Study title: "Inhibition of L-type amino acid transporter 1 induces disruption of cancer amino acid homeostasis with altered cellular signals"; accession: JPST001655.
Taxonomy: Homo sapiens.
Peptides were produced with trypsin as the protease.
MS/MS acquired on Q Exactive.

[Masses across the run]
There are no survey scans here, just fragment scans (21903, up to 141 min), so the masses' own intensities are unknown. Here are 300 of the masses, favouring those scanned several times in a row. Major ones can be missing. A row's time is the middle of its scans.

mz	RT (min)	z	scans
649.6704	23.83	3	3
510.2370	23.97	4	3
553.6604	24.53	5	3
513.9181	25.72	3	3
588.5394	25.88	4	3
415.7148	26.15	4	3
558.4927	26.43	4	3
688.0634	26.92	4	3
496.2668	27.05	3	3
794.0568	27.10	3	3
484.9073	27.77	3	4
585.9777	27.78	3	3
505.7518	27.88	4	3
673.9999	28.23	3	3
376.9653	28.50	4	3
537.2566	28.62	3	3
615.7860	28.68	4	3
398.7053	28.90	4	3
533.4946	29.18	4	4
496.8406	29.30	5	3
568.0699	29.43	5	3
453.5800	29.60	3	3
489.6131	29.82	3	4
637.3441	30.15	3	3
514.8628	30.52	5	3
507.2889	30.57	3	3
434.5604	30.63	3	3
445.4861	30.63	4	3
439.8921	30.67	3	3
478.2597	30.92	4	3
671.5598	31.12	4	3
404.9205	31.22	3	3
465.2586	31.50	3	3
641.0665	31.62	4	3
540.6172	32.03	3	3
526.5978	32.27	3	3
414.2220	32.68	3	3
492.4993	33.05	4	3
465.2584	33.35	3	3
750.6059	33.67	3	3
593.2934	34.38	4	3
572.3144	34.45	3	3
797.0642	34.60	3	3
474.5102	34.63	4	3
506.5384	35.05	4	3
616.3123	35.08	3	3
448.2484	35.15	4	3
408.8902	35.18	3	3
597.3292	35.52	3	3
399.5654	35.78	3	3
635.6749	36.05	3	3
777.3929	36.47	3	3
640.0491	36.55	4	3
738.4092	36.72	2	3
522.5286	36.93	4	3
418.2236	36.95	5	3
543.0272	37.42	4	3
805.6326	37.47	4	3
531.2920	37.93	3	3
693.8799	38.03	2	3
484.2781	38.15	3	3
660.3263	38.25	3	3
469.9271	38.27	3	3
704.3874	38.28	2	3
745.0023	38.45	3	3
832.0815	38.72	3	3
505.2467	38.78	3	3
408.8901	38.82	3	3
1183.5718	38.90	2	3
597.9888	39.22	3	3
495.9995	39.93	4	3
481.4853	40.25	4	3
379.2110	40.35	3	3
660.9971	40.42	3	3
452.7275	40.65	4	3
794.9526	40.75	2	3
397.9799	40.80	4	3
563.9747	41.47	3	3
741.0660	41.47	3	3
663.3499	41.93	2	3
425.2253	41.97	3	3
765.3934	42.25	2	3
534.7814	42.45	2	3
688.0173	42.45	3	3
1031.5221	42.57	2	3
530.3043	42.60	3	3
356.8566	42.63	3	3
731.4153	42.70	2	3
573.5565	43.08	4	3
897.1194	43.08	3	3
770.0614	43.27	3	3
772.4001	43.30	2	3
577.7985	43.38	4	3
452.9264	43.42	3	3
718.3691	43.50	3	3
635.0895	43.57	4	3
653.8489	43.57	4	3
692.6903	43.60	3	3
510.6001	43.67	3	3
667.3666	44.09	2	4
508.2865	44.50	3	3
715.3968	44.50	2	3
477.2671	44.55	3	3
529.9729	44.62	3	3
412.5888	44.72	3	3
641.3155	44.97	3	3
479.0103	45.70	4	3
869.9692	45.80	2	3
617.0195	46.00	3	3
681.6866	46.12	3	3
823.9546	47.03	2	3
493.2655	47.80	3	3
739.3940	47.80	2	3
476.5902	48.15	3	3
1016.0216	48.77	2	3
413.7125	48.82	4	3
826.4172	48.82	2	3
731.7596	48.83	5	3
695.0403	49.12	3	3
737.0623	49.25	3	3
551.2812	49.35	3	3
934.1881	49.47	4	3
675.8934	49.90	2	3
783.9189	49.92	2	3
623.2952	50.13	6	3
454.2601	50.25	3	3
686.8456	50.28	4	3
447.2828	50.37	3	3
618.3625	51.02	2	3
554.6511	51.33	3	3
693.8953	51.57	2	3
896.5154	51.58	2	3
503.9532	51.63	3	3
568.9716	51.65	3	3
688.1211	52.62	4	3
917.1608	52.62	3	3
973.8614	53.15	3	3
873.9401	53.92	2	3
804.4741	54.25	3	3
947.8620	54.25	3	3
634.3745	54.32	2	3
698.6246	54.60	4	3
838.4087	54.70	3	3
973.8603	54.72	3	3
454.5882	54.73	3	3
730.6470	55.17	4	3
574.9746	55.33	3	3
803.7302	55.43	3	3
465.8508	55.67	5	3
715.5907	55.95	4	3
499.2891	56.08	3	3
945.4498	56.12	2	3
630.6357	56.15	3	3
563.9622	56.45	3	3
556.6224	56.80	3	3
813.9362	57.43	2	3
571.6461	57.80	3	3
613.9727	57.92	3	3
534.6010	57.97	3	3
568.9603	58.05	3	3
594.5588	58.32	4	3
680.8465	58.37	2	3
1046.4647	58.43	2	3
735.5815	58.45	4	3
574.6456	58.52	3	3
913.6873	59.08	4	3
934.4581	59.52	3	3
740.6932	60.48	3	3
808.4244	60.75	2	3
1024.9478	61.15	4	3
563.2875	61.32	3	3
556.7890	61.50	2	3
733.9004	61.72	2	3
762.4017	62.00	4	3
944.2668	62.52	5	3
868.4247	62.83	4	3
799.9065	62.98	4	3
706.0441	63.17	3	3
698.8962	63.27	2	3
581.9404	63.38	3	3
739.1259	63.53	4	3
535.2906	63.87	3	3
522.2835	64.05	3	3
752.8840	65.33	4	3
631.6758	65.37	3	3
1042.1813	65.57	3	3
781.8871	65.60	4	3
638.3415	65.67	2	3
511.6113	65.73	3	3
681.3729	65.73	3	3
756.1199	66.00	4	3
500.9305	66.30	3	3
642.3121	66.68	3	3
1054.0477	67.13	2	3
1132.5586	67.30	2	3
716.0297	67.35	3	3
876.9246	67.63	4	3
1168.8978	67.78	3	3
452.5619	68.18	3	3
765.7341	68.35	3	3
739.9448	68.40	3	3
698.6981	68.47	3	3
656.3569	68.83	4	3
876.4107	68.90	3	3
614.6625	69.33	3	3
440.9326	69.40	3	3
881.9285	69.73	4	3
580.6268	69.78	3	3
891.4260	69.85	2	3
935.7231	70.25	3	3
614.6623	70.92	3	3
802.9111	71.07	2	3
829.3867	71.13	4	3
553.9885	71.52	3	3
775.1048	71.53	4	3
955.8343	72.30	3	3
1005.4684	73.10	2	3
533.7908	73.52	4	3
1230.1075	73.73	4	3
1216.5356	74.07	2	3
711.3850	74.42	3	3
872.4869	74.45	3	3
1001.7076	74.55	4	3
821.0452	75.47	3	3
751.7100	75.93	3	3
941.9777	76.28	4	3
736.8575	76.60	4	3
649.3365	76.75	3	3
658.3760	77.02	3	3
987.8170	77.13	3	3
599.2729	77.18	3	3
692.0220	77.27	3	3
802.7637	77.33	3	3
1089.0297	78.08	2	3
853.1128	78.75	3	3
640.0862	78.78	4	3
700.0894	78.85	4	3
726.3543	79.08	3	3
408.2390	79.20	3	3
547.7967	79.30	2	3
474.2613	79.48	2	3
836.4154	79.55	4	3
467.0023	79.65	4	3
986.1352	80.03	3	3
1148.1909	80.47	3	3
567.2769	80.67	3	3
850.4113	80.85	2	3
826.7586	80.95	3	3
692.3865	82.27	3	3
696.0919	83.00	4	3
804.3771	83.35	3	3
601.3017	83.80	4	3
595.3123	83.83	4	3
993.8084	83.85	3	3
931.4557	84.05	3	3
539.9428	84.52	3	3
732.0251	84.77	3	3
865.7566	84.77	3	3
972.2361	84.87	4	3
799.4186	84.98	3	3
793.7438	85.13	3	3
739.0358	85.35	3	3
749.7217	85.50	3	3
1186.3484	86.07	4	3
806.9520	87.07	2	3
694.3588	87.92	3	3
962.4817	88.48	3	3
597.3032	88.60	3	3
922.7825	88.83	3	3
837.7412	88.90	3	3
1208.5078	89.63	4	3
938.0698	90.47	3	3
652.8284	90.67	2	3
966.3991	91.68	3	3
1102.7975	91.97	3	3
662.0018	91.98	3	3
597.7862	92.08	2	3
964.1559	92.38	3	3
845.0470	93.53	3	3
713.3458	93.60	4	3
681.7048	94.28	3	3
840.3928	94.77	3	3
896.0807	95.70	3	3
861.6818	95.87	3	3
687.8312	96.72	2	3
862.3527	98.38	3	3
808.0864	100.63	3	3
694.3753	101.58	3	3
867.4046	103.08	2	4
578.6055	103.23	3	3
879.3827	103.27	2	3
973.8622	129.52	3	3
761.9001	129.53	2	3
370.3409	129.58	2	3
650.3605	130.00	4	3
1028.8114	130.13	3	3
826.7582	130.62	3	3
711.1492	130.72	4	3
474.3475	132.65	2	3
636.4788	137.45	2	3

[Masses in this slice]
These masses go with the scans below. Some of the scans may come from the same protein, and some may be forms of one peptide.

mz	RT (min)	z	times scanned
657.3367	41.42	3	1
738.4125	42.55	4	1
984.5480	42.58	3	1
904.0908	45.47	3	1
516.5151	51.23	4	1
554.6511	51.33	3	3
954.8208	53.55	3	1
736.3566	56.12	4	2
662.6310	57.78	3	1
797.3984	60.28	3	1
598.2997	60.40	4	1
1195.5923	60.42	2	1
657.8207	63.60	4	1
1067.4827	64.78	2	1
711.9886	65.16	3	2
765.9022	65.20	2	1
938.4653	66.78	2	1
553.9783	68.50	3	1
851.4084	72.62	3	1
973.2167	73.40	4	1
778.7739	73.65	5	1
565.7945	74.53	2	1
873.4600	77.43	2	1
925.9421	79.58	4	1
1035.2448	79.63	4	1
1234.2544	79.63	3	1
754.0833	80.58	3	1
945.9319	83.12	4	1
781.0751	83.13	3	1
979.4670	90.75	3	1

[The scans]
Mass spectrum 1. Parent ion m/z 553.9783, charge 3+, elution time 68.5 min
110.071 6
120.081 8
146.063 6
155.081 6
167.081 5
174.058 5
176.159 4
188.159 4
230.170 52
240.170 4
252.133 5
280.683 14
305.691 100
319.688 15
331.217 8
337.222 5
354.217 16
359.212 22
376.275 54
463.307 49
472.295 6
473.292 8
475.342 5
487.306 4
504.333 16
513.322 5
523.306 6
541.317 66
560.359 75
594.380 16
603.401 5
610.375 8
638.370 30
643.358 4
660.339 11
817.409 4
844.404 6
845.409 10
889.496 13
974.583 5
Interpretation: [+229.1629]-ELS[+79.9663]PPPGLPSK[+229.1629] - 99%
Interpreted peaks: 376.28 y_1, 463.31 y_2, 560.36 y_3, 280.68 y_3 2+, 337.22 y_4 2+, 359.21 b_1, 472.30 b_2, 541.32 b_3-H3PO4, 638.37 b_4-H3PO4, 889.50 b_7-H3PO4, 331.22 a_1, 155.08 internal PG, 252.13 internal PPG, 230.17 intact tag

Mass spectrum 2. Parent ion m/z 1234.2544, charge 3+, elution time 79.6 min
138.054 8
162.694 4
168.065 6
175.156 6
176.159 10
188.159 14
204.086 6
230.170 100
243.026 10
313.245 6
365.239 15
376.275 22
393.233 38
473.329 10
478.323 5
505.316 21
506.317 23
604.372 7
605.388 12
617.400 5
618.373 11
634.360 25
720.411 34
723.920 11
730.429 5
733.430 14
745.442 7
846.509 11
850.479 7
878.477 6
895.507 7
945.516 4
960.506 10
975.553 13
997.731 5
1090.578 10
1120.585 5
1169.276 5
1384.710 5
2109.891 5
Interpretation: [+229.1629]-YLVDGTK[+229.1629]PNAGSEEIS[+79.9663]S[+79.9663]EDDELVEEK[+229.1629] - 85%; [+229.1629]-YLVDGTK[+229.1629]PNAGS[+79.9663]EEISS[+79.9663]EDDELVEEK[+229.1629] - 5%; [+229.1629]-YLVDGTK[+229.1629]PNAGS[+79.9663]EEIS[+79.9663]SEDDELVEEK[+229.1629] - 5%
Positional isomers that this scan does not fully resolve.
Interpreted peaks under the best match: 376.28 y_1, 505.32 y_2, 634.36 y_3, 733.43 y_4, 846.51 y_5, 975.55 y_6, 1090.58 y_7, 393.23 b_1, 506.32 b_2, 605.39 b_3, 720.41 b_4, 878.48 b_6, 618.37 b_7 2+, 723.92 b_9 2+, 960.51 b_14 2+, 365.24 a_1, 478.32 a_2, 850.48 a_6, 230.17 intact tag

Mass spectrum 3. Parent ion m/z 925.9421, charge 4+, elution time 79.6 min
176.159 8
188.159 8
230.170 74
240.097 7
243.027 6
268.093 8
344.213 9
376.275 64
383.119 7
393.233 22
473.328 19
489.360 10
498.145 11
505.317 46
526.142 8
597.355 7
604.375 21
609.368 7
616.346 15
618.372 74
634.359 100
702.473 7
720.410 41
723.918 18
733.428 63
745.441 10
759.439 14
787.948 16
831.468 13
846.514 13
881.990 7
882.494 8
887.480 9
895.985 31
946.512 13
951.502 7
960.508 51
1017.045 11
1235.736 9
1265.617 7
Same neutral mass as scan 2, at another charge and at about the same time. Recurring here: scan 2's b_7 2+, b_9 2+, b_14 2+, y_1, y_2, y_3, y_4 and y_5.
Interpretation: [+229.1629]-YLVDGTK[+229.1629]PNAGSEEIS[+79.9663]S[+79.9663]EDDELVEEK[+229.1629] - 98%
Interpreted peaks: 376.28 y_1, 505.32 y_2, 634.36 y_3, 733.43 y_4, 846.51 y_5, 393.23 b_1, 720.41 b_4, 1235.74 b_7, 618.37 b_7 2+, 723.92 b_9 2+, 759.44 b_10 2+, 787.95 b_11 2+, 831.47 b_12 2+, 895.99 b_13 2+, 960.51 b_14 2+, 1017.05 b_15 2+, 616.35 y_3-H2O, 609.37 b_7-H2O 2+, 887.48 b_13-NH3 2+, 951.50 b_14-H2O 2+, 230.17 intact tag

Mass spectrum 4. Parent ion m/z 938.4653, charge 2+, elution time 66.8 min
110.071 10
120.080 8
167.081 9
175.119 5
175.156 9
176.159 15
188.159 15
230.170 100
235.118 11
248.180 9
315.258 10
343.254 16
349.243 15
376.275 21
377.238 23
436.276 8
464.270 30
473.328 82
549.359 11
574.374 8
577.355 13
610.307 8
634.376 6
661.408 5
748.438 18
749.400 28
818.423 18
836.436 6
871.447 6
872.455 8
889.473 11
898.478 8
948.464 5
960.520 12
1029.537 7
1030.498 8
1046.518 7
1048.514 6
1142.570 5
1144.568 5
Interpretation: [+229.1629]-FSIGDS[+79.9663]PDSSTPK[+229.1629] - 99%
Interpreted peaks: 376.28 y_1, 473.33 y_2, 574.37 y_3, 661.41 y_4, 748.44 y_5, 960.52 y_7, 377.24 b_1, 464.27 b_2, 577.36 b_3, 634.38 b_4, 749.40 b_5, 1029.54 y_8-H3PO4, 1144.57 y_9-H3PO4, 818.42 b_6-H3PO4, 1030.50 b_8-H3PO4, 349.24 a_1, 436.28 a_2, 549.36 a_3, 889.47 p-H3PO4 2+, 120.08 F immonium, 230.17 intact tag

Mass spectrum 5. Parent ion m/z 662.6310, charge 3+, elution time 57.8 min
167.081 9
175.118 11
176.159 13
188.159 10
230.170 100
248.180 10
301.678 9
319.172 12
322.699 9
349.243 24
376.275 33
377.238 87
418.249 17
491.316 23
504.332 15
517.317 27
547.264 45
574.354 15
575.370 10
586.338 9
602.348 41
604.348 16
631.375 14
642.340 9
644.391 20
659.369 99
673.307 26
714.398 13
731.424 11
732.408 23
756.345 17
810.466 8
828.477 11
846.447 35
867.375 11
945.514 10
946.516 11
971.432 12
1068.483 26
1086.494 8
Interpretation: [+229.1629]-FPQGPPSQM[+15.9949]GS[+79.9663]PMGSR - 90%
Interpreted peaks: 175.12 y_1, 319.17 y_3, 547.26 y_5, 377.24 b_1, 602.35 b_3, 659.37 b_4, 673.31 y_7-H3PO4, 756.35 y_15-H3PO4 2+, 642.34 b_4-NH3, 349.24 a_1, 574.35 a_3, 631.38 a_4, 230.17 intact tag

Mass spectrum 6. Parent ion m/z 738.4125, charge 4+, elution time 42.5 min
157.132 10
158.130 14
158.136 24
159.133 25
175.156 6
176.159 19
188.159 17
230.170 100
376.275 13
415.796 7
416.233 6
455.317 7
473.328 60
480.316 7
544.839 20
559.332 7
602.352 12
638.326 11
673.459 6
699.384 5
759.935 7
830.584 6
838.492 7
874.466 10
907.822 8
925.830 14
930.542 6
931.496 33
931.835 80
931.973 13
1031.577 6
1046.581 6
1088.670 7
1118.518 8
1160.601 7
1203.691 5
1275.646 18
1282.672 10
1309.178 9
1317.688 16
Interpretation: [+229.1629]-GEK[+229.1629]EEEDK[+229.1629]DDEEK[+229.1629]PK[+229.1629] - 99%
Interpreted peaks: 376.28 y_1, 473.33 y_2, 830.58 y_3, 415.80 y_3 2+, 480.32 y_4 2+, 1088.67 y_5, 544.84 y_5 2+, 1203.69 y_6, 602.35 y_6 2+, 838.49 y_8 2+, 559.33 y_8 3+, 416.23 b_2, 1031.58 b_5, 1275.65 b_7, 638.33 b_7 2+, 874.47 b_9 2+, 931.97 b_10 2+, 455.32 y_2-H2O, 230.17 intact tag

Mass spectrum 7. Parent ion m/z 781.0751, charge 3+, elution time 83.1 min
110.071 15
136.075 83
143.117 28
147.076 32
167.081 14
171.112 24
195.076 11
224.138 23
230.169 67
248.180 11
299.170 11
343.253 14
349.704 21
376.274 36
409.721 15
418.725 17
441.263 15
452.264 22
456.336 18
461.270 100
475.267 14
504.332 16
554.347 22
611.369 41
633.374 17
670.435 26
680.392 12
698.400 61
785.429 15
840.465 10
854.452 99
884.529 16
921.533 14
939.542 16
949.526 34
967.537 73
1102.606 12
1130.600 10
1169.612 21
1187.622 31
Interpretation: [+229.1629]-LLVDVDESTLS[+79.9663]PEEQK[+229.1629] picked at isotope +1 - 60%; [+229.1629]-LLVDVDES[+79.9663]TLSPEEQK[+229.1629] picked at isotope +1 - 10%; [+229.1629]-LLVDVDEST[+79.9663]LSPEEQK[+229.1629] picked at isotope +1 - 10%
Positional isomers that this scan does not fully resolve.
Interpreted peaks under the best match: 376.27 y_1, 504.33 y_2, 633.37 y_3, 343.25 b_1, 456.34 b_2, 670.44 b_4, 884.53 b_6, 230.17 intact tag

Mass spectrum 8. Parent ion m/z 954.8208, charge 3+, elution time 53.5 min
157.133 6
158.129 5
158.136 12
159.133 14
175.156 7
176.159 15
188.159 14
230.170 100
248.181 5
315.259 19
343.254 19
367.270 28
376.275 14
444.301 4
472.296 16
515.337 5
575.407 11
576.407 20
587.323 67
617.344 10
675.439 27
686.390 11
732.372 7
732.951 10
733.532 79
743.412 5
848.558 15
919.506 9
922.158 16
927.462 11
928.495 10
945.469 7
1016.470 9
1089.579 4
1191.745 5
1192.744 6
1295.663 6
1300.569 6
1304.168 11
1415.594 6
Interpretation: [+229.1629]-IEDVGS[+79.9663]DEEDDSGK[+229.1629]DK[+229.1629]K[+229.1629] - 99%
Interpreted peaks: 376.28 y_1, 733.53 y_2, 367.27 y_2 2+, 848.56 y_3, 675.44 y_6 2+, 732.95 y_7 2+, 919.51 y_10 2+, 343.25 b_1, 472.30 b_2, 587.32 b_3, 686.39 b_4, 743.41 b_5, 1089.58 y_14-H3PO4 2+, 927.46 b_7-H3PO4, 1300.57 b_10-H3PO4, 1415.59 b_11-H3PO4, 1016.47 b_15-H3PO4 2+, 315.26 a_1, 444.30 a_2, 922.16 p-H3PO4 3+, 617.34 internal DSGK[+229.1629], 230.17 intact tag

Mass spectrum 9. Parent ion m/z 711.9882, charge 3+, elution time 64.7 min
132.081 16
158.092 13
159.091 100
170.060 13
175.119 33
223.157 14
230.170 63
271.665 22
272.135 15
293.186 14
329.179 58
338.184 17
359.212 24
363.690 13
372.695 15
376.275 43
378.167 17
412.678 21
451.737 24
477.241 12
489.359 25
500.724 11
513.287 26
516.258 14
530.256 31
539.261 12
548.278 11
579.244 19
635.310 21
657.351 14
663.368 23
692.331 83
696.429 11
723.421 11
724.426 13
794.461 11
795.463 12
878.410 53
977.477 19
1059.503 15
Interpretation: [+229.1629]-RSS[+79.9663]DSWEVWGSASTNR - 60%; [+229.1629]-RS[+79.9663]SDSWEVWGSASTNR - 35%
Positional isomers that this scan does not fully resolve.
Interpreted peaks under the best match: 175.12 y_1, 477.24 y_4, 548.28 y_5, 635.31 y_6, 692.33 y_7, 878.41 y_8, 977.48 y_9, 378.17 b_4 2+, 579.24 b_7 2+, 158.09 y_1-NH3, 272.14 y_2-NH3, 271.67 b_3-H3PO4 2+, 657.35 b_4-H3PO4, 329.18 b_4-H3PO4 2+, 372.70 b_5-H3PO4 2+, 412.68 b_5-H2O 2+, 1059.50 b_7-H3PO4, 530.26 b_7-H3PO4 2+, 159.09 W immonium, 230.17 intact tag

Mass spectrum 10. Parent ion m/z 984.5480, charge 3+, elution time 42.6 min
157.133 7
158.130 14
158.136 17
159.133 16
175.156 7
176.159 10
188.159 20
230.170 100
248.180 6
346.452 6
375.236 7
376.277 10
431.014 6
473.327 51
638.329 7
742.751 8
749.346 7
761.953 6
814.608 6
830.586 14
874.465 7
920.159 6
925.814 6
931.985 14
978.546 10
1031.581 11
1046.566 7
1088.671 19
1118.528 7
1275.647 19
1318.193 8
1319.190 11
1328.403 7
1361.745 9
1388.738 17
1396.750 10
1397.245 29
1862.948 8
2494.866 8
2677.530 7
Interpretation: [+229.1629]-GEK[+229.1629]EEEDK[+229.1629]DDEEK[+229.1629]PK[+229.1629] picked at isotope +1 - 99%
Interpreted peaks: 376.28 y_1, 473.33 y_2, 830.59 y_3, 1088.67 y_5, 1031.58 b_5, 1275.65 b_7, 638.33 b_7 2+, 874.47 b_9 2+, 1862.95 b_10, 931.99 b_10 2+, 978.55 p-NH3 3+, 230.17 intact tag

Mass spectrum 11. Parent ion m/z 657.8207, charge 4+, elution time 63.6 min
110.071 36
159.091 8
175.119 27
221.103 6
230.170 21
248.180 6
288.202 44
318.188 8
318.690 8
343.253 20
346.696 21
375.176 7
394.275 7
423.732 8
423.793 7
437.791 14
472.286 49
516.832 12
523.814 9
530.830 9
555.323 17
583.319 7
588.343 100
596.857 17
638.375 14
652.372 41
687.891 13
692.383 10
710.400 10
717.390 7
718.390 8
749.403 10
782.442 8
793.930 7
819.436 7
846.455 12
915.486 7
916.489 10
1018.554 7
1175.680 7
Interpretation: [+229.1629]-K[+229.1629]LSSWDQAET[+79.9663]PGHT[+79.9663]PSLR - 99%
Interpreted peaks: 175.12 y_1, 288.20 y_2, 472.29 y_4, 394.28 b_3 2+, 437.79 b_4 2+, 530.83 b_5 2+, 1175.68 b_6, 588.34 b_6 2+, 652.37 b_7 2+, 687.89 b_8 2+, 555.32 y_5-H3PO4, 692.38 y_6-H3PO4, 346.70 y_6-H3PO4 2+, 749.40 y_7-H3PO4, 846.46 y_8-H3PO4, 423.73 y_8-H3PO4 2+, 793.93 b_10-H3PO4 2+, 110.07 H immonium, 159.09 W immonium, 230.17 intact tag

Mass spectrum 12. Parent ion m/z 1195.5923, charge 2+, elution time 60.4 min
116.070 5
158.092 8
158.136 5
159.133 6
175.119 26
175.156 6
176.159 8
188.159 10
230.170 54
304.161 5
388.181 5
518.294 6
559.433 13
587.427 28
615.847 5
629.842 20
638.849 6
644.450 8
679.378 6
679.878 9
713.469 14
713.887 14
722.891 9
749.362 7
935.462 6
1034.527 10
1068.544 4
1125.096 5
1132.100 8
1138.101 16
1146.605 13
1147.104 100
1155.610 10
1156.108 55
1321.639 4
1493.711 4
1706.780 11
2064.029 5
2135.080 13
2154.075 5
Interpretation: [+229.1629]-K[+229.1629]GS[+79.9663]SGNASEVSVAC[+57.0215]LTER - 70%; [+229.1629]-K[+229.1629]GSS[+79.9663]GNASEVSVAC[+57.0215]LTER - 30%
Positional isomers that this scan does not fully resolve.
Interpreted peaks under the best match: 175.12 y_1, 304.16 y_2, 518.29 y_4, 749.36 y_6, 935.46 y_8, 1034.53 y_9, 1321.64 y_12, 587.43 b_1, 644.45 b_2, 158.09 y_1-NH3, 388.18 y_3-NH3, 713.47 b_3-H3PO4, 629.84 b_9-H3PO4 2+, 679.38 b_10-H3PO4 2+, 722.89 b_11-H3PO4 2+, 559.43 a_1, 1146.61 p-H3PO4 2+, 230.17 intact tag, 679.88 b_10-H3PO4 2+ 13C

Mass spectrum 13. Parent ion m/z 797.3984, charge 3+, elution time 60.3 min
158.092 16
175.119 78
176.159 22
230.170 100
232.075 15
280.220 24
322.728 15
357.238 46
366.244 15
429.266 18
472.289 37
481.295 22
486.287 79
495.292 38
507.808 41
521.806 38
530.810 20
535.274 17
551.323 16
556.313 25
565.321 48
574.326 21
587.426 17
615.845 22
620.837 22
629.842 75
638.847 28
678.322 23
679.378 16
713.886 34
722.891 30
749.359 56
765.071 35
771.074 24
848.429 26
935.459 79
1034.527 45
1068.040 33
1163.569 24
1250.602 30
Interpretation: [+229.1629]-K[+229.1629]GS[+79.9663]SGNASEVSVAC[+57.0215]LTER - 60%; [+229.1629]-K[+229.1629]GSS[+79.9663]GNASEVSVAC[+57.0215]LTER - 40%
Positional isomers that this scan does not fully resolve.
Interpreted peaks under the best match: 175.12 y_1, 678.32 y_5, 749.36 y_6, 848.43 y_7, 935.46 y_8, 1034.53 y_9, 1163.57 y_10, 1250.60 y_11, 587.43 b_1, 322.73 b_2 2+, 535.27 b_6 2+, 158.09 y_1-NH3, 357.24 b_3-H3PO4 2+, 429.27 b_5-H3PO4 2+, 486.29 b_6-H3PO4 2+, 521.81 b_7-H3PO4 2+, 565.32 b_8-H3PO4 2+, 629.84 b_9-H3PO4 2+, 679.38 b_10-H3PO4 2+, 722.89 b_11-H3PO4 2+, 232.08 internal AC[+57.0215], 230.17 intact tag

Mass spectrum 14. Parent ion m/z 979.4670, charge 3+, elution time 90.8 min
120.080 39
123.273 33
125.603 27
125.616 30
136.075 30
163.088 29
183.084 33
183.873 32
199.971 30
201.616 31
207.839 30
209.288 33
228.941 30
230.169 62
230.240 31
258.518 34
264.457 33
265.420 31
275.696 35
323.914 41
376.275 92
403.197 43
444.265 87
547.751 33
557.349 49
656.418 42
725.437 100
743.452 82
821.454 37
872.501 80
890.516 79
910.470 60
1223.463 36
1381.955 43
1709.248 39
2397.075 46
Interpretation: [+229.1629]-VDLVSFPSS[+79.9663]PIMVDNDSSGTSDK[+229.1629] picked at isotope +1 - 60%; [+229.1629]-VDLVSFPS[+79.9663]SPIMVDN[+0.9840]DSSGTSDK[+229.1629] - 20%; [+229.1629]-VDLVSFPS[+79.9663]SPIMVDNDSSGTSDK[+229.1629] picked at isotope +1 - 10%
Interpreted peaks under the best match: 376.28 y_1, 910.47 y_7, 444.27 b_2, 557.35 b_3, 656.42 b_4, 743.45 b_5, 890.52 b_6, 725.44 b_5-H2O, 872.50 b_6-H2O, 120.08 F immonium, 230.17 intact tag

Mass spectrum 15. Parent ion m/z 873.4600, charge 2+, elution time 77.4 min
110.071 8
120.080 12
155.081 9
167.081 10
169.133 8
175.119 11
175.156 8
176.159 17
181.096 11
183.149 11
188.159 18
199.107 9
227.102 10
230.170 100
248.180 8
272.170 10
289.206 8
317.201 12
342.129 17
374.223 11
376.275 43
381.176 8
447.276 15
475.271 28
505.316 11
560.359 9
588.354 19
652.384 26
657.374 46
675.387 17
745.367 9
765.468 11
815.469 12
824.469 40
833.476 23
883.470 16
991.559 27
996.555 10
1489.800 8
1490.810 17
Interpretation: [+229.1629]-SGTLS[+79.9663]PEIFEK[+229.1629] - 99%
Interpreted peaks: 376.28 y_1, 505.32 y_2, 652.38 y_3, 765.47 y_4, 991.56 y_6, 317.20 b_1, 374.22 b_2, 475.27 b_3, 588.35 b_4, 657.37 b_5-H3PO4, 883.47 b_7-H3PO4, 996.56 b_8-H3PO4, 289.21 a_1, 447.28 a_3, 560.36 a_4, 824.47 p-H3PO4 2+, 199.11 internal PE-CO, 227.10 internal PE, 120.08 F immonium, 230.17 intact tag

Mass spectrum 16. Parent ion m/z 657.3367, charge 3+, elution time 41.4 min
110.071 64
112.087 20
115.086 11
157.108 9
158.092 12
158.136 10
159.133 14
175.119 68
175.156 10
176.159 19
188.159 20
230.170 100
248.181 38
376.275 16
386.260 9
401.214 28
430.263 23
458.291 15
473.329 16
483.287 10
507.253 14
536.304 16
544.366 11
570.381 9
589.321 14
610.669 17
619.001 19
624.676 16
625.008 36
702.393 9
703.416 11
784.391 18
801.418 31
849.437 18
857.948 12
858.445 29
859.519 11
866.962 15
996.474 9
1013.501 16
Interpretation: [+229.1629]-NRWDET[+79.9663]PK[+229.1629]TER - 90%
Interpreted peaks: 175.12 y_1, 859.52 y_5, 430.26 y_5 2+, 801.42 b_4, 401.21 b_4 2+, 157.11 y_1-H2O, 158.09 y_1-NH3, 536.30 y_7-H3PO4 2+, 483.29 b_2-NH3, 784.39 b_4-NH3, 1013.50 b_6-H3PO4, 507.25 b_6-H3PO4 2+, 624.68 p-H3PO4 3+, 112.09 R-NH3 immonium, 230.17 intact tag, 625.01 p-H3PO4 3+ 13C

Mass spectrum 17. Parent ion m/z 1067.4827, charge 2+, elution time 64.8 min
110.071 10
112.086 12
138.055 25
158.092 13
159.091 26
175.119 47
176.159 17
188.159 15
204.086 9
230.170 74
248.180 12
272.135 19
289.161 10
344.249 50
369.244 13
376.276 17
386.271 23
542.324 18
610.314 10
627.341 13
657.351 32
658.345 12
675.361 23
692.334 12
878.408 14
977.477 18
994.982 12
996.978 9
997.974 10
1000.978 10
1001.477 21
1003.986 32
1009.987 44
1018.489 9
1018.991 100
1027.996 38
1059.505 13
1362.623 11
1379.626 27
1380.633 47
Interpretation: [+229.1629]-RSS[+79.9663]DSWEVWGSASTNR - 65%; [+229.1629]-RS[+79.9663]SDSWEVWGSASTNR - 20%; [+229.1629]-RSSDS[+79.9663]WEVWGSASTNR - 10%
Positional isomers that this scan does not fully resolve.
Interpreted peaks under the best match: 175.12 y_1, 289.16 y_2, 692.33 y_7, 878.41 y_8, 977.48 y_9, 1379.63 y_12, 386.27 b_1, 158.09 y_1-NH3, 272.14 y_2-NH3, 542.32 b_3-H3PO4, 657.35 b_4-H3PO4, 1059.51 b_7-H3PO4, 1018.49 p-H3PO4 2+, 112.09 R-NH3 immonium, 159.09 W immonium, 230.17 intact tag

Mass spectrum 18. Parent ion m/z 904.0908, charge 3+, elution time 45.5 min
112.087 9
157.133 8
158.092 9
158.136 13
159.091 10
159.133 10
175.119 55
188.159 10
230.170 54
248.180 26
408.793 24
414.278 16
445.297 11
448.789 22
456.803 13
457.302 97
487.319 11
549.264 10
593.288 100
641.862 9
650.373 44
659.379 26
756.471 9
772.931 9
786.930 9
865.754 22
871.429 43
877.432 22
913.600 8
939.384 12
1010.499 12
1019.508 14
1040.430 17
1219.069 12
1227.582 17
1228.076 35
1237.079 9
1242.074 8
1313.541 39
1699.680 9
Interpretation: [+229.1629]-TRK[+229.1629]S[+79.9663]PSSDSWTC[+57.0215]ADTSTER - 90%
Interpreted peaks: 175.12 y_1, 593.29 y_5, 939.38 y_8, 1040.43 y_9, 1313.54 y_11, 1699.68 y_15, 487.32 b_2, 158.09 y_1-NH3, 414.28 b_3-NH3 2+, 913.60 b_4-H3PO4, 457.30 b_4-H3PO4 2+, 650.37 b_8-H3PO4 2+, 786.93 b_10-H3PO4 2+, 877.43 b_11-H2O 2+, 1010.50 b_14-H3PO4 2+, 871.43 p-H3PO4 3+, 112.09 R-NH3 immonium, 159.09 W immonium, 230.17 intact tag

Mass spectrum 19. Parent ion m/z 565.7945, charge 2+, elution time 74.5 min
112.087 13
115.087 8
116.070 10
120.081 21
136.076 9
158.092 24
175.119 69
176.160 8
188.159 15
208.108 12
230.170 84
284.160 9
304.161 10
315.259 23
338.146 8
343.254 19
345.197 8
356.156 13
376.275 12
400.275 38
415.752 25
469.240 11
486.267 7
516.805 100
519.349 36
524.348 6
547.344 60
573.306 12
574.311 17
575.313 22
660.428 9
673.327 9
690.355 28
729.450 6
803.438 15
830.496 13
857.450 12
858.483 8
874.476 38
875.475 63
Interpretation: [+229.1629]-LGFLS[+79.9663]ER - 99%
Interpreted peaks: 175.12 y_1, 304.16 y_2, 343.25 b_1, 400.28 b_2, 547.34 b_3, 660.43 b_4, 158.09 y_1-NH3, 486.27 y_4-H3PO4, 690.36 y_6-H3PO4, 729.45 b_5-H3PO4, 315.26 a_1, 519.35 a_3, 516.81 p-H3PO4 2+, 112.09 R-NH3 immonium, 120.08 F immonium, 230.17 intact tag

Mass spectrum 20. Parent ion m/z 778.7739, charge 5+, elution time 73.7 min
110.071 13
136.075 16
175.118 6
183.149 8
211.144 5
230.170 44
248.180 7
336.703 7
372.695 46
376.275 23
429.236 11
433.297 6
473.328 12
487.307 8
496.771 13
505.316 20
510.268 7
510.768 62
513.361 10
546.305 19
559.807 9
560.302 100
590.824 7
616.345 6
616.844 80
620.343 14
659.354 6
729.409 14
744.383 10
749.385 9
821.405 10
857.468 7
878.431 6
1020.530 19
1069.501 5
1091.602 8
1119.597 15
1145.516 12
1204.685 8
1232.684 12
Interpretation: [+229.1629]-RENDLYVLPPLQEEEK[+229.1629]HS[+79.9663]S[+79.9663]EEEDEK[+229.1629] - 90%
Interpreted peaks: 376.28 y_1, 505.32 y_2, 620.34 y_3, 749.39 y_4, 878.43 y_5, 744.38 b_4, 372.70 b_4 2+, 857.47 b_5, 429.24 b_5 2+, 1020.53 b_6, 510.77 b_6 2+, 1119.60 b_7, 560.30 b_7 2+, 1232.68 b_8, 616.84 b_8 2+, 487.31 y_2-H2O, 1091.60 a_7, 1204.69 a_8, 183.15 internal LP-CO, 211.14 internal LP, 616.35 internal EEK[+229.1629], 110.07 H immonium, 136.08 Y immonium, 230.17 intact tag

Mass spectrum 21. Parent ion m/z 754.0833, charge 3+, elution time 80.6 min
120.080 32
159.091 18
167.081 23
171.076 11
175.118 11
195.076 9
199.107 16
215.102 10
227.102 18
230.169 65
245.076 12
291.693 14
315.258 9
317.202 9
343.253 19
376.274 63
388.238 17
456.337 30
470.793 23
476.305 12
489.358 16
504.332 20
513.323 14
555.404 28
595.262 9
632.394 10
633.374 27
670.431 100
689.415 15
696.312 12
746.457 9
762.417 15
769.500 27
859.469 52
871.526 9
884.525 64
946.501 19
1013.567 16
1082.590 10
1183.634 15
Interpretation: [+229.1629]-LLVDVDESTLSPEEQK[+229.1629] - 99%
Interpreted peaks: 376.27 y_1, 504.33 y_2, 633.37 y_3, 762.42 y_4, 859.47 y_5, 946.50 y_6, 343.25 b_1, 456.34 b_2, 555.40 b_3, 670.43 b_4, 769.50 b_5, 884.53 b_6, 1013.57 b_7, 1082.59 b_8-H2O, 1183.63 b_9-H2O, 315.26 a_1, 199.11 internal PE-CO, 215.10 internal VD, 227.10 internal PE, 245.08 internal DE, 230.17 intact tag

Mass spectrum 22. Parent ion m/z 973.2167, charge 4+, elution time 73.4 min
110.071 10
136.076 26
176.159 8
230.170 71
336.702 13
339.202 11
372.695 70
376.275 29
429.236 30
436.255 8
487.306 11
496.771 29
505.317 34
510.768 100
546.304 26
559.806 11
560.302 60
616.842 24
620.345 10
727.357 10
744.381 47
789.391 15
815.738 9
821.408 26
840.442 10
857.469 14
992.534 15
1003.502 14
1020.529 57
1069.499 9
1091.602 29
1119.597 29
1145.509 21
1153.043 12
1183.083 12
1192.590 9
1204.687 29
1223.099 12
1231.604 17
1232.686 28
Same neutral mass as scan 20, in a different charge state and at about the same time. Recurring here: that scan's b_6 2+, b_7, b_7 2+, b_8, b_8 2+, y_1, y_2 and y_3.
Interpretation: [+229.1629]-RENDLYVLPPLQEEEK[+229.1629]HS[+79.9663]S[+79.9663]EEEDEK[+229.1629] - 90%
Interpreted peaks: 376.28 y_1, 505.32 y_2, 620.35 y_3, 744.38 b_4, 372.70 b_4 2+, 857.47 b_5, 429.24 b_5 2+, 1020.53 b_6, 510.77 b_6 2+, 1119.60 b_7, 560.30 b_7 2+, 1232.69 b_8, 616.84 b_8 2+, 487.31 y_2-H2O, 727.36 b_4-NH3, 840.44 b_5-NH3, 1003.50 b_6-NH3, 992.53 a_6, 1091.60 a_7, 1204.69 a_8, 339.20 internal PLQ, 436.26 internal PPLQ, 110.07 H immonium, 136.08 Y immonium, 230.17 intact tag

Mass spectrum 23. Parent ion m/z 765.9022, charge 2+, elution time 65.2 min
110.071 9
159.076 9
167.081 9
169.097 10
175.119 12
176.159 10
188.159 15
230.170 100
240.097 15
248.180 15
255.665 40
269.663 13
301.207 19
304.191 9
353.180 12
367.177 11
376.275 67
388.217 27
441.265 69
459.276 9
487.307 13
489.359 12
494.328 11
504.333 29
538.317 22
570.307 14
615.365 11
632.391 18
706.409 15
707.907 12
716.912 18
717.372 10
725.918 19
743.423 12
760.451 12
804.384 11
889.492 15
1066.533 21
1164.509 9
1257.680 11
Interpretation: [+229.1629]-GGPEFS[+79.9663]SALK[+229.1629] - 55%; [+229.1629]-GGPEFSS[+79.9663]ALK[+229.1629] - 45%
Positional isomers that this scan does not fully resolve.
Interpreted peaks under the best match: 376.28 y_1, 489.36 y_2, 441.27 b_3, 570.31 b_4, 717.37 b_5, 716.91 p-H3PO4 2+, 230.17 intact tag

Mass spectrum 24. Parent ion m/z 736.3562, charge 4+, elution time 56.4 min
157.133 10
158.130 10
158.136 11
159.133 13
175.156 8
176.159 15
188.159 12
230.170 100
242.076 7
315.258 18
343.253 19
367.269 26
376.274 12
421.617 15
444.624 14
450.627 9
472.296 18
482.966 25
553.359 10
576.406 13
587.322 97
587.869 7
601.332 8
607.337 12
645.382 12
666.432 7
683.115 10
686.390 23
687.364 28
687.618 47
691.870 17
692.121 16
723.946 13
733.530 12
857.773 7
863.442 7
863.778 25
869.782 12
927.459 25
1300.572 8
Against scan 8, this peptide measures about 79.96 Da heavier. Shared peaks include that scan's b_1, b_2, b_3, b_4, y_1, y_2 and y_2 2+.
Interpretation: [+229.1629]-IEDVGS[+79.9663]DEEDDS[+79.9663]GK[+229.1629]DK[+229.1629]K[+229.1629] - 99%
Interpreted peaks: 376.27 y_1, 733.53 y_2, 367.27 y_2 2+, 421.62 y_5 3+, 1300.57 y_16 2+, 343.25 b_1, 472.30 b_2, 587.32 b_3, 686.39 b_4, 666.43 y_6-H3PO4 2+, 723.95 y_7-H3PO4 2+, 927.46 b_7-H3PO4, 315.26 a_1, 230.17 intact tag

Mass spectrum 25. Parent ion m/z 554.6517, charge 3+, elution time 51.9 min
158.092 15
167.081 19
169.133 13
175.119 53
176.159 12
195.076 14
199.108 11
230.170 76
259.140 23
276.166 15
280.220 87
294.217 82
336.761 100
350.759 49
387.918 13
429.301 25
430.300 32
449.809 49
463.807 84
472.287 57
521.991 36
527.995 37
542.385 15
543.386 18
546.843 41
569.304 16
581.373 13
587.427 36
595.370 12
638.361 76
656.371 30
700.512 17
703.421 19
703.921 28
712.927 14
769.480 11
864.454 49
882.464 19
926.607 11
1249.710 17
Interpretation: [+229.1629]-K[+229.1629]IPEPS[+79.9663]PVTR - 99%
Interpreted peaks: 175.12 y_1, 276.17 y_2, 472.29 y_4, 587.43 b_1, 294.22 b_1 2+, 700.51 b_2, 350.76 b_2 2+, 926.61 b_4, 463.81 b_4 2+, 158.09 y_1-NH3, 259.14 y_2-NH3, 638.36 y_6-H3PO4, 864.45 y_8-H3PO4, 546.84 b_6-H3PO4 2+, 595.37 b_7-H3PO4 2+, 521.99 p-H3PO4 3+, 230.17 intact tag

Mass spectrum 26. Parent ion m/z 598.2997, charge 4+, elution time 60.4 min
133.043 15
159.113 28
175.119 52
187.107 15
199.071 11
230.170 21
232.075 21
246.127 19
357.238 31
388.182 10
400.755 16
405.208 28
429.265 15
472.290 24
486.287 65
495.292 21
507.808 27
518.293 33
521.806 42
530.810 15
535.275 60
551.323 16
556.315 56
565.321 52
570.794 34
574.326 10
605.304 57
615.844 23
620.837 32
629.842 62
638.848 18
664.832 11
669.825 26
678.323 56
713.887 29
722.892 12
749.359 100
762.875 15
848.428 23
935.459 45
Interpretation: [+229.1629]-K[+229.1629]GS[+79.9663]SGNASEVSVAC[+57.0215]LTER - 85%; [+229.1629]-K[+229.1629]GSS[+79.9663]GNASEVSVAC[+57.0215]LTER - 10%
Positional isomers that this scan does not fully resolve.
Interpreted peaks under the best match: 175.12 y_1, 405.21 y_3, 518.29 y_4, 678.32 y_5, 749.36 y_6, 848.43 y_7, 935.46 y_8, 535.28 b_6 2+, 570.79 b_7 2+, 388.18 y_3-NH3, 357.24 b_3-H3PO4 2+, 400.76 b_4-H3PO4 2+, 429.27 b_5-H3PO4 2+, 486.29 b_6-H3PO4 2+, 521.81 b_7-H3PO4 2+, 565.32 b_8-H3PO4 2+, 605.30 b_8-H2O 2+, 629.84 b_9-H3PO4 2+, 669.83 b_9-H2O 2+, 722.89 b_11-H3PO4 2+, 762.88 b_11-H2O 2+, 159.11 internal VS-CO, 187.11 internal VS, 232.08 internal AC[+57.0215], 133.04 C(cam) immonium, 230.17 intact tag

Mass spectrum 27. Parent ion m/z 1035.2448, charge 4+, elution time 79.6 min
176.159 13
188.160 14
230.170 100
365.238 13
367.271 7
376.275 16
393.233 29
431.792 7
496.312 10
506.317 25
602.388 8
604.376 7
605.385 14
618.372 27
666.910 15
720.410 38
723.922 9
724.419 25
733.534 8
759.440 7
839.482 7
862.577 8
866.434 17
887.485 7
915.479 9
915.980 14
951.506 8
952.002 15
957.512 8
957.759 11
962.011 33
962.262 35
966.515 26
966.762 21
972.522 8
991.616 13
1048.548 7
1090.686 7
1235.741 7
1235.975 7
Compared with scan 2, this peptide measures about 437.21 Da heavier. The peaks in common include that scan's b_1, b_2, b_3, b_4, b_7 2+, b_9 2+ and y_1.
Interpretation: [+229.1629]-YLVDGTK[+229.1629]PNAGS[+79.9663]EEIS[+79.9663]S[+79.9663]EDDELVEEK[+229.1629]K[+229.1629] - 90%
Interpreted peaks: 376.28 y_1, 733.53 y_2, 367.27 y_2 2+, 862.58 y_3, 431.79 y_3 2+, 991.62 y_4, 496.31 y_4 2+, 1090.69 y_5, 602.39 y_6 2+, 724.42 y_8 2+, 393.23 b_1, 506.32 b_2, 605.39 b_3, 720.41 b_4, 1235.74 b_7, 618.37 b_7 2+, 723.92 b_9 2+, 759.44 b_10 2+, 951.51 b_14-H3PO4 2+, 365.24 a_1, 230.17 intact tag, 952.00 b_14-H3PO4 2+ 13C

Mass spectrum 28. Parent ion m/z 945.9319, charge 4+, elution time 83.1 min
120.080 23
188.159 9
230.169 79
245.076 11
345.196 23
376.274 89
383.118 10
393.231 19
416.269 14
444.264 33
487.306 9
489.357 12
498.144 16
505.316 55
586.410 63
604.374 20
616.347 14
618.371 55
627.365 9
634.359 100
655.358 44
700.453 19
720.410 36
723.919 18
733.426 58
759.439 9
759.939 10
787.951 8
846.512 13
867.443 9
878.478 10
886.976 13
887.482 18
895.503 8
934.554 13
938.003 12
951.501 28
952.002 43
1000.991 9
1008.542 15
Against scan 2, the neutral mass is about 79.96 Da heavier. The peaks in common include scan 2's b_6, b_7 2+, b_9 2+, y_1, y_2, y_3, y_4 and y_5.
Interpretation: [+229.1629]-YLVDGTK[+229.1629]PNAGS[+79.9663]EEIS[+79.9663]S[+79.9663]EDDELVEEK[+229.1629] - 95%
Interpreted peaks: 376.27 y_1, 505.32 y_2, 634.36 y_3, 733.43 y_4, 846.51 y_5, 393.23 b_1, 720.41 b_4, 878.48 b_6, 618.37 b_7 2+, 723.92 b_9 2+, 759.44 b_10 2+, 787.95 b_11 2+, 487.31 y_2-H2O, 616.35 y_3-H2O, 886.98 b_13-H3PO4 2+, 951.50 b_14-H3PO4 2+, 245.08 internal ED, 230.17 intact tag, 759.94 b_10 2+ 13C, 887.48 b_13-H3PO4 2+ 13C, 952.00 b_14-H3PO4 2+ 13C

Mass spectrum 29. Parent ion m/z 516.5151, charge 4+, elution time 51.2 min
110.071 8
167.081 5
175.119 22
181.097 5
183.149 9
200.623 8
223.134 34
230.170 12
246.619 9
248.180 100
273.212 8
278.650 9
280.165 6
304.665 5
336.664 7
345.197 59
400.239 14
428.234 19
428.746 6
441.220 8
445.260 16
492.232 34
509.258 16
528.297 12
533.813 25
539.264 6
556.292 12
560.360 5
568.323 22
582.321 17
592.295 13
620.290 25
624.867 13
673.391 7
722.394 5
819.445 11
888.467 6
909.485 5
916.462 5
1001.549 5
Interpretation: none found

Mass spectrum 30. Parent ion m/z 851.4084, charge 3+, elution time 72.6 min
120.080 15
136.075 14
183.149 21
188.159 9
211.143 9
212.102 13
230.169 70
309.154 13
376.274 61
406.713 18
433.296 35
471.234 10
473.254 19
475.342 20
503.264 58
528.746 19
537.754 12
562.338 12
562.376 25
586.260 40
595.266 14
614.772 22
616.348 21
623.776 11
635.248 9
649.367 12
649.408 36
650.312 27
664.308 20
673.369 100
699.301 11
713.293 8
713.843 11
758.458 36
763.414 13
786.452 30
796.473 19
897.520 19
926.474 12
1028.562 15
Interpretation: [+229.1629]-AGDRNS[+79.9663]EDDGVVMTFSSVK[+229.1629] - 99%
Interpreted peaks: 376.27 y_1, 475.34 y_2, 562.38 y_3, 649.41 y_4, 796.47 y_5, 897.52 y_6, 1028.56 y_7, 473.25 b_3, 635.25 b_9 2+, 713.29 b_11 2+, 406.71 b_6-H3PO4 2+, 471.23 b_7-H3PO4 2+, 528.75 b_8-H3PO4 2+, 586.26 b_9-H3PO4 2+, 614.77 b_10-H3PO4 2+, 664.31 b_11-H3PO4 2+, 713.84 b_12-H3PO4 2+, 120.08 F immonium, 230.17 intact tag

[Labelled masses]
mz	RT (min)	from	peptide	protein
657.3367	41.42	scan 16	[+229.1629]-NRWDET[+79.9663]PK[+229.1629]TER	SF3B1
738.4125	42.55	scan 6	[+229.1629]-GEK[+229.1629]EEEDK[+229.1629]DDEEK[+229.1629]PK[+229.1629]	HSP90AB1 (or a close relative)
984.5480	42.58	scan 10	[+229.1629]-GEK[+229.1629]EEEDK[+229.1629]DDEEK[+229.1629]PK[+229.1629] picked at isotope +1	HSP90AB1 (or a close relative)
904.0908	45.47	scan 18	[+229.1629]-TRK[+229.1629]S[+79.9663]PSSDSWTC[+57.0215]ADTSTER	ARFGAP1
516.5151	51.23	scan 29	unknown	-
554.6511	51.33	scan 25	[+229.1629]-K[+229.1629]IPEPS[+79.9663]PVTR	KIF21A
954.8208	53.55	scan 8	[+229.1629]-IEDVGS[+79.9663]DEEDDSGK[+229.1629]DK[+229.1629]K[+229.1629]	HSP90AB1 (or a close relative)
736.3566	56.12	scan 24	[+229.1629]-IEDVGS[+79.9663]DEEDDS[+79.9663]GK[+229.1629]DK[+229.1629]K[+229.1629]	HSP90AB1 (or a close relative)
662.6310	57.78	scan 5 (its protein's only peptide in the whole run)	[+229.1629]-FPQGPPSQM[+15.9949]GS[+79.9663]PMGSR	PSPC1 (rests on one peptide)
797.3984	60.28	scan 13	[+229.1629]-K[+229.1629]GS[+79.9663]SGNASEVSVAC[+57.0215]LTER (site uncertain)	SPECC1L
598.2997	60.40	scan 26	[+229.1629]-K[+229.1629]GS[+79.9663]SGNASEVSVAC[+57.0215]LTER (site uncertain)	SPECC1L
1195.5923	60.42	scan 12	[+229.1629]-K[+229.1629]GS[+79.9663]SGNASEVSVAC[+57.0215]LTER (site uncertain)	SPECC1L
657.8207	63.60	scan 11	[+229.1629]-K[+229.1629]LSSWDQAET[+79.9663]PGHT[+79.9663]PSLR	SF3B1
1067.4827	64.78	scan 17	[+229.1629]-RSS[+79.9663]DSWEVWGSASTNR (site uncertain)	ARFGAP1
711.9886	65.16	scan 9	[+229.1629]-RSS[+79.9663]DSWEVWGSASTNR (site uncertain)	ARFGAP1
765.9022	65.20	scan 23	[+229.1629]-GGPEFS[+79.9663]SALK[+229.1629] (site uncertain)	AATF
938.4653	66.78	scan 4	[+229.1629]-FSIGDS[+79.9663]PDSSTPK[+229.1629]	GTSE1
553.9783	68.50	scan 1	[+229.1629]-ELS[+79.9663]PPPGLPSK[+229.1629]	KIF21A
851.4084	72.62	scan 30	[+229.1629]-AGDRNS[+79.9663]EDDGVVMTFSSVK[+229.1629]	AATF
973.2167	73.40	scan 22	[+229.1629]-RENDLYVLPPLQEEEK[+229.1629]HS[+79.9663]S[+79.9663]EEEDEK[+229.1629]	ERCC5
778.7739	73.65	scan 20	[+229.1629]-RENDLYVLPPLQEEEK[+229.1629]HS[+79.9663]S[+79.9663]EEEDEK[+229.1629]	ERCC5
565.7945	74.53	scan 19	[+229.1629]-LGFLS[+79.9663]ER	REV3L
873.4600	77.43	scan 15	[+229.1629]-SGTLS[+79.9663]PEIFEK[+229.1629]	REV3L
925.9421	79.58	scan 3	[+229.1629]-YLVDGTK[+229.1629]PNAGSEEIS[+79.9663]S[+79.9663]EDDELVEEK[+229.1629]	AATF
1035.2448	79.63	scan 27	[+229.1629]-YLVDGTK[+229.1629]PNAGS[+79.9663]EEIS[+79.9663]S[+79.9663]EDDELVEEK[+229.1629]K[+229.1629]	AATF
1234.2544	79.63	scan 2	[+229.1629]-YLVDGTK[+229.1629]PNAGSEEIS[+79.9663]S[+79.9663]EDDELVEEK[+229.1629] (site uncertain)	AATF
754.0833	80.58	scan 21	[+229.1629]-LLVDVDESTLSPEEQK[+229.1629]	SF3B1
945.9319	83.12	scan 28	[+229.1629]-YLVDGTK[+229.1629]PNAGS[+79.9663]EEIS[+79.9663]S[+79.9663]EDDELVEEK[+229.1629]	AATF
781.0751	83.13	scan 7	[+229.1629]-LLVDVDESTLS[+79.9663]PEEQK[+229.1629] picked at isotope +1 (uncertain)	SF3B1, if the peptide is right
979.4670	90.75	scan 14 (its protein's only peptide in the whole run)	[+229.1629]-VDLVSFPSS[+79.9663]PIMVDNDSSGTSDK[+229.1629] picked at isotope +1 (modification uncertain)	TGS1 (rests on one peptide)

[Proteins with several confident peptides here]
- Scans 1 and 25: 2 peptides of Kinesin-like protein KIF21A (KIF21A, Q7Z4S6). These scans cover residues 1210-1220 and 1234-1243 of its 1674 residues.
- Scans 2, 3, 23, 27, 28 and 30: 4 peptides of Protein AATF (AATF, Q9NY61). These scans cover residues 198-216, 267-276 and 305-331 of its 560 residues.
- Scans 6, 8, 10 and 24: 2 peptides of Heat shock protein HSP 90-beta (HSP90AB1, P08238). These scans cover residues 235-266 of its 724 residues. Each could also come from a close relative.
- Scans 9, 17 and 18: 2 peptides of ADP-ribosylation factor GTPase-activating protein 1 (ARFGAP1, Q8N6T3). These scans cover residues 340-374 of its 406 residues.
- Scans 11, 16 and 21: 3 peptides of Splicing factor 3B subunit 1 (SF3B1, O75533). These scans cover residues 214-231, 291-301 and 478-493 of its 1304 residues. Scan 7 may belong here too.
- Scans 15 and 19: 2 peptides of DNA polymerase zeta catalytic subunit (REV3L, O60673). These scans cover residues 1110-1116 and 1720-1730 of its 3130 residues.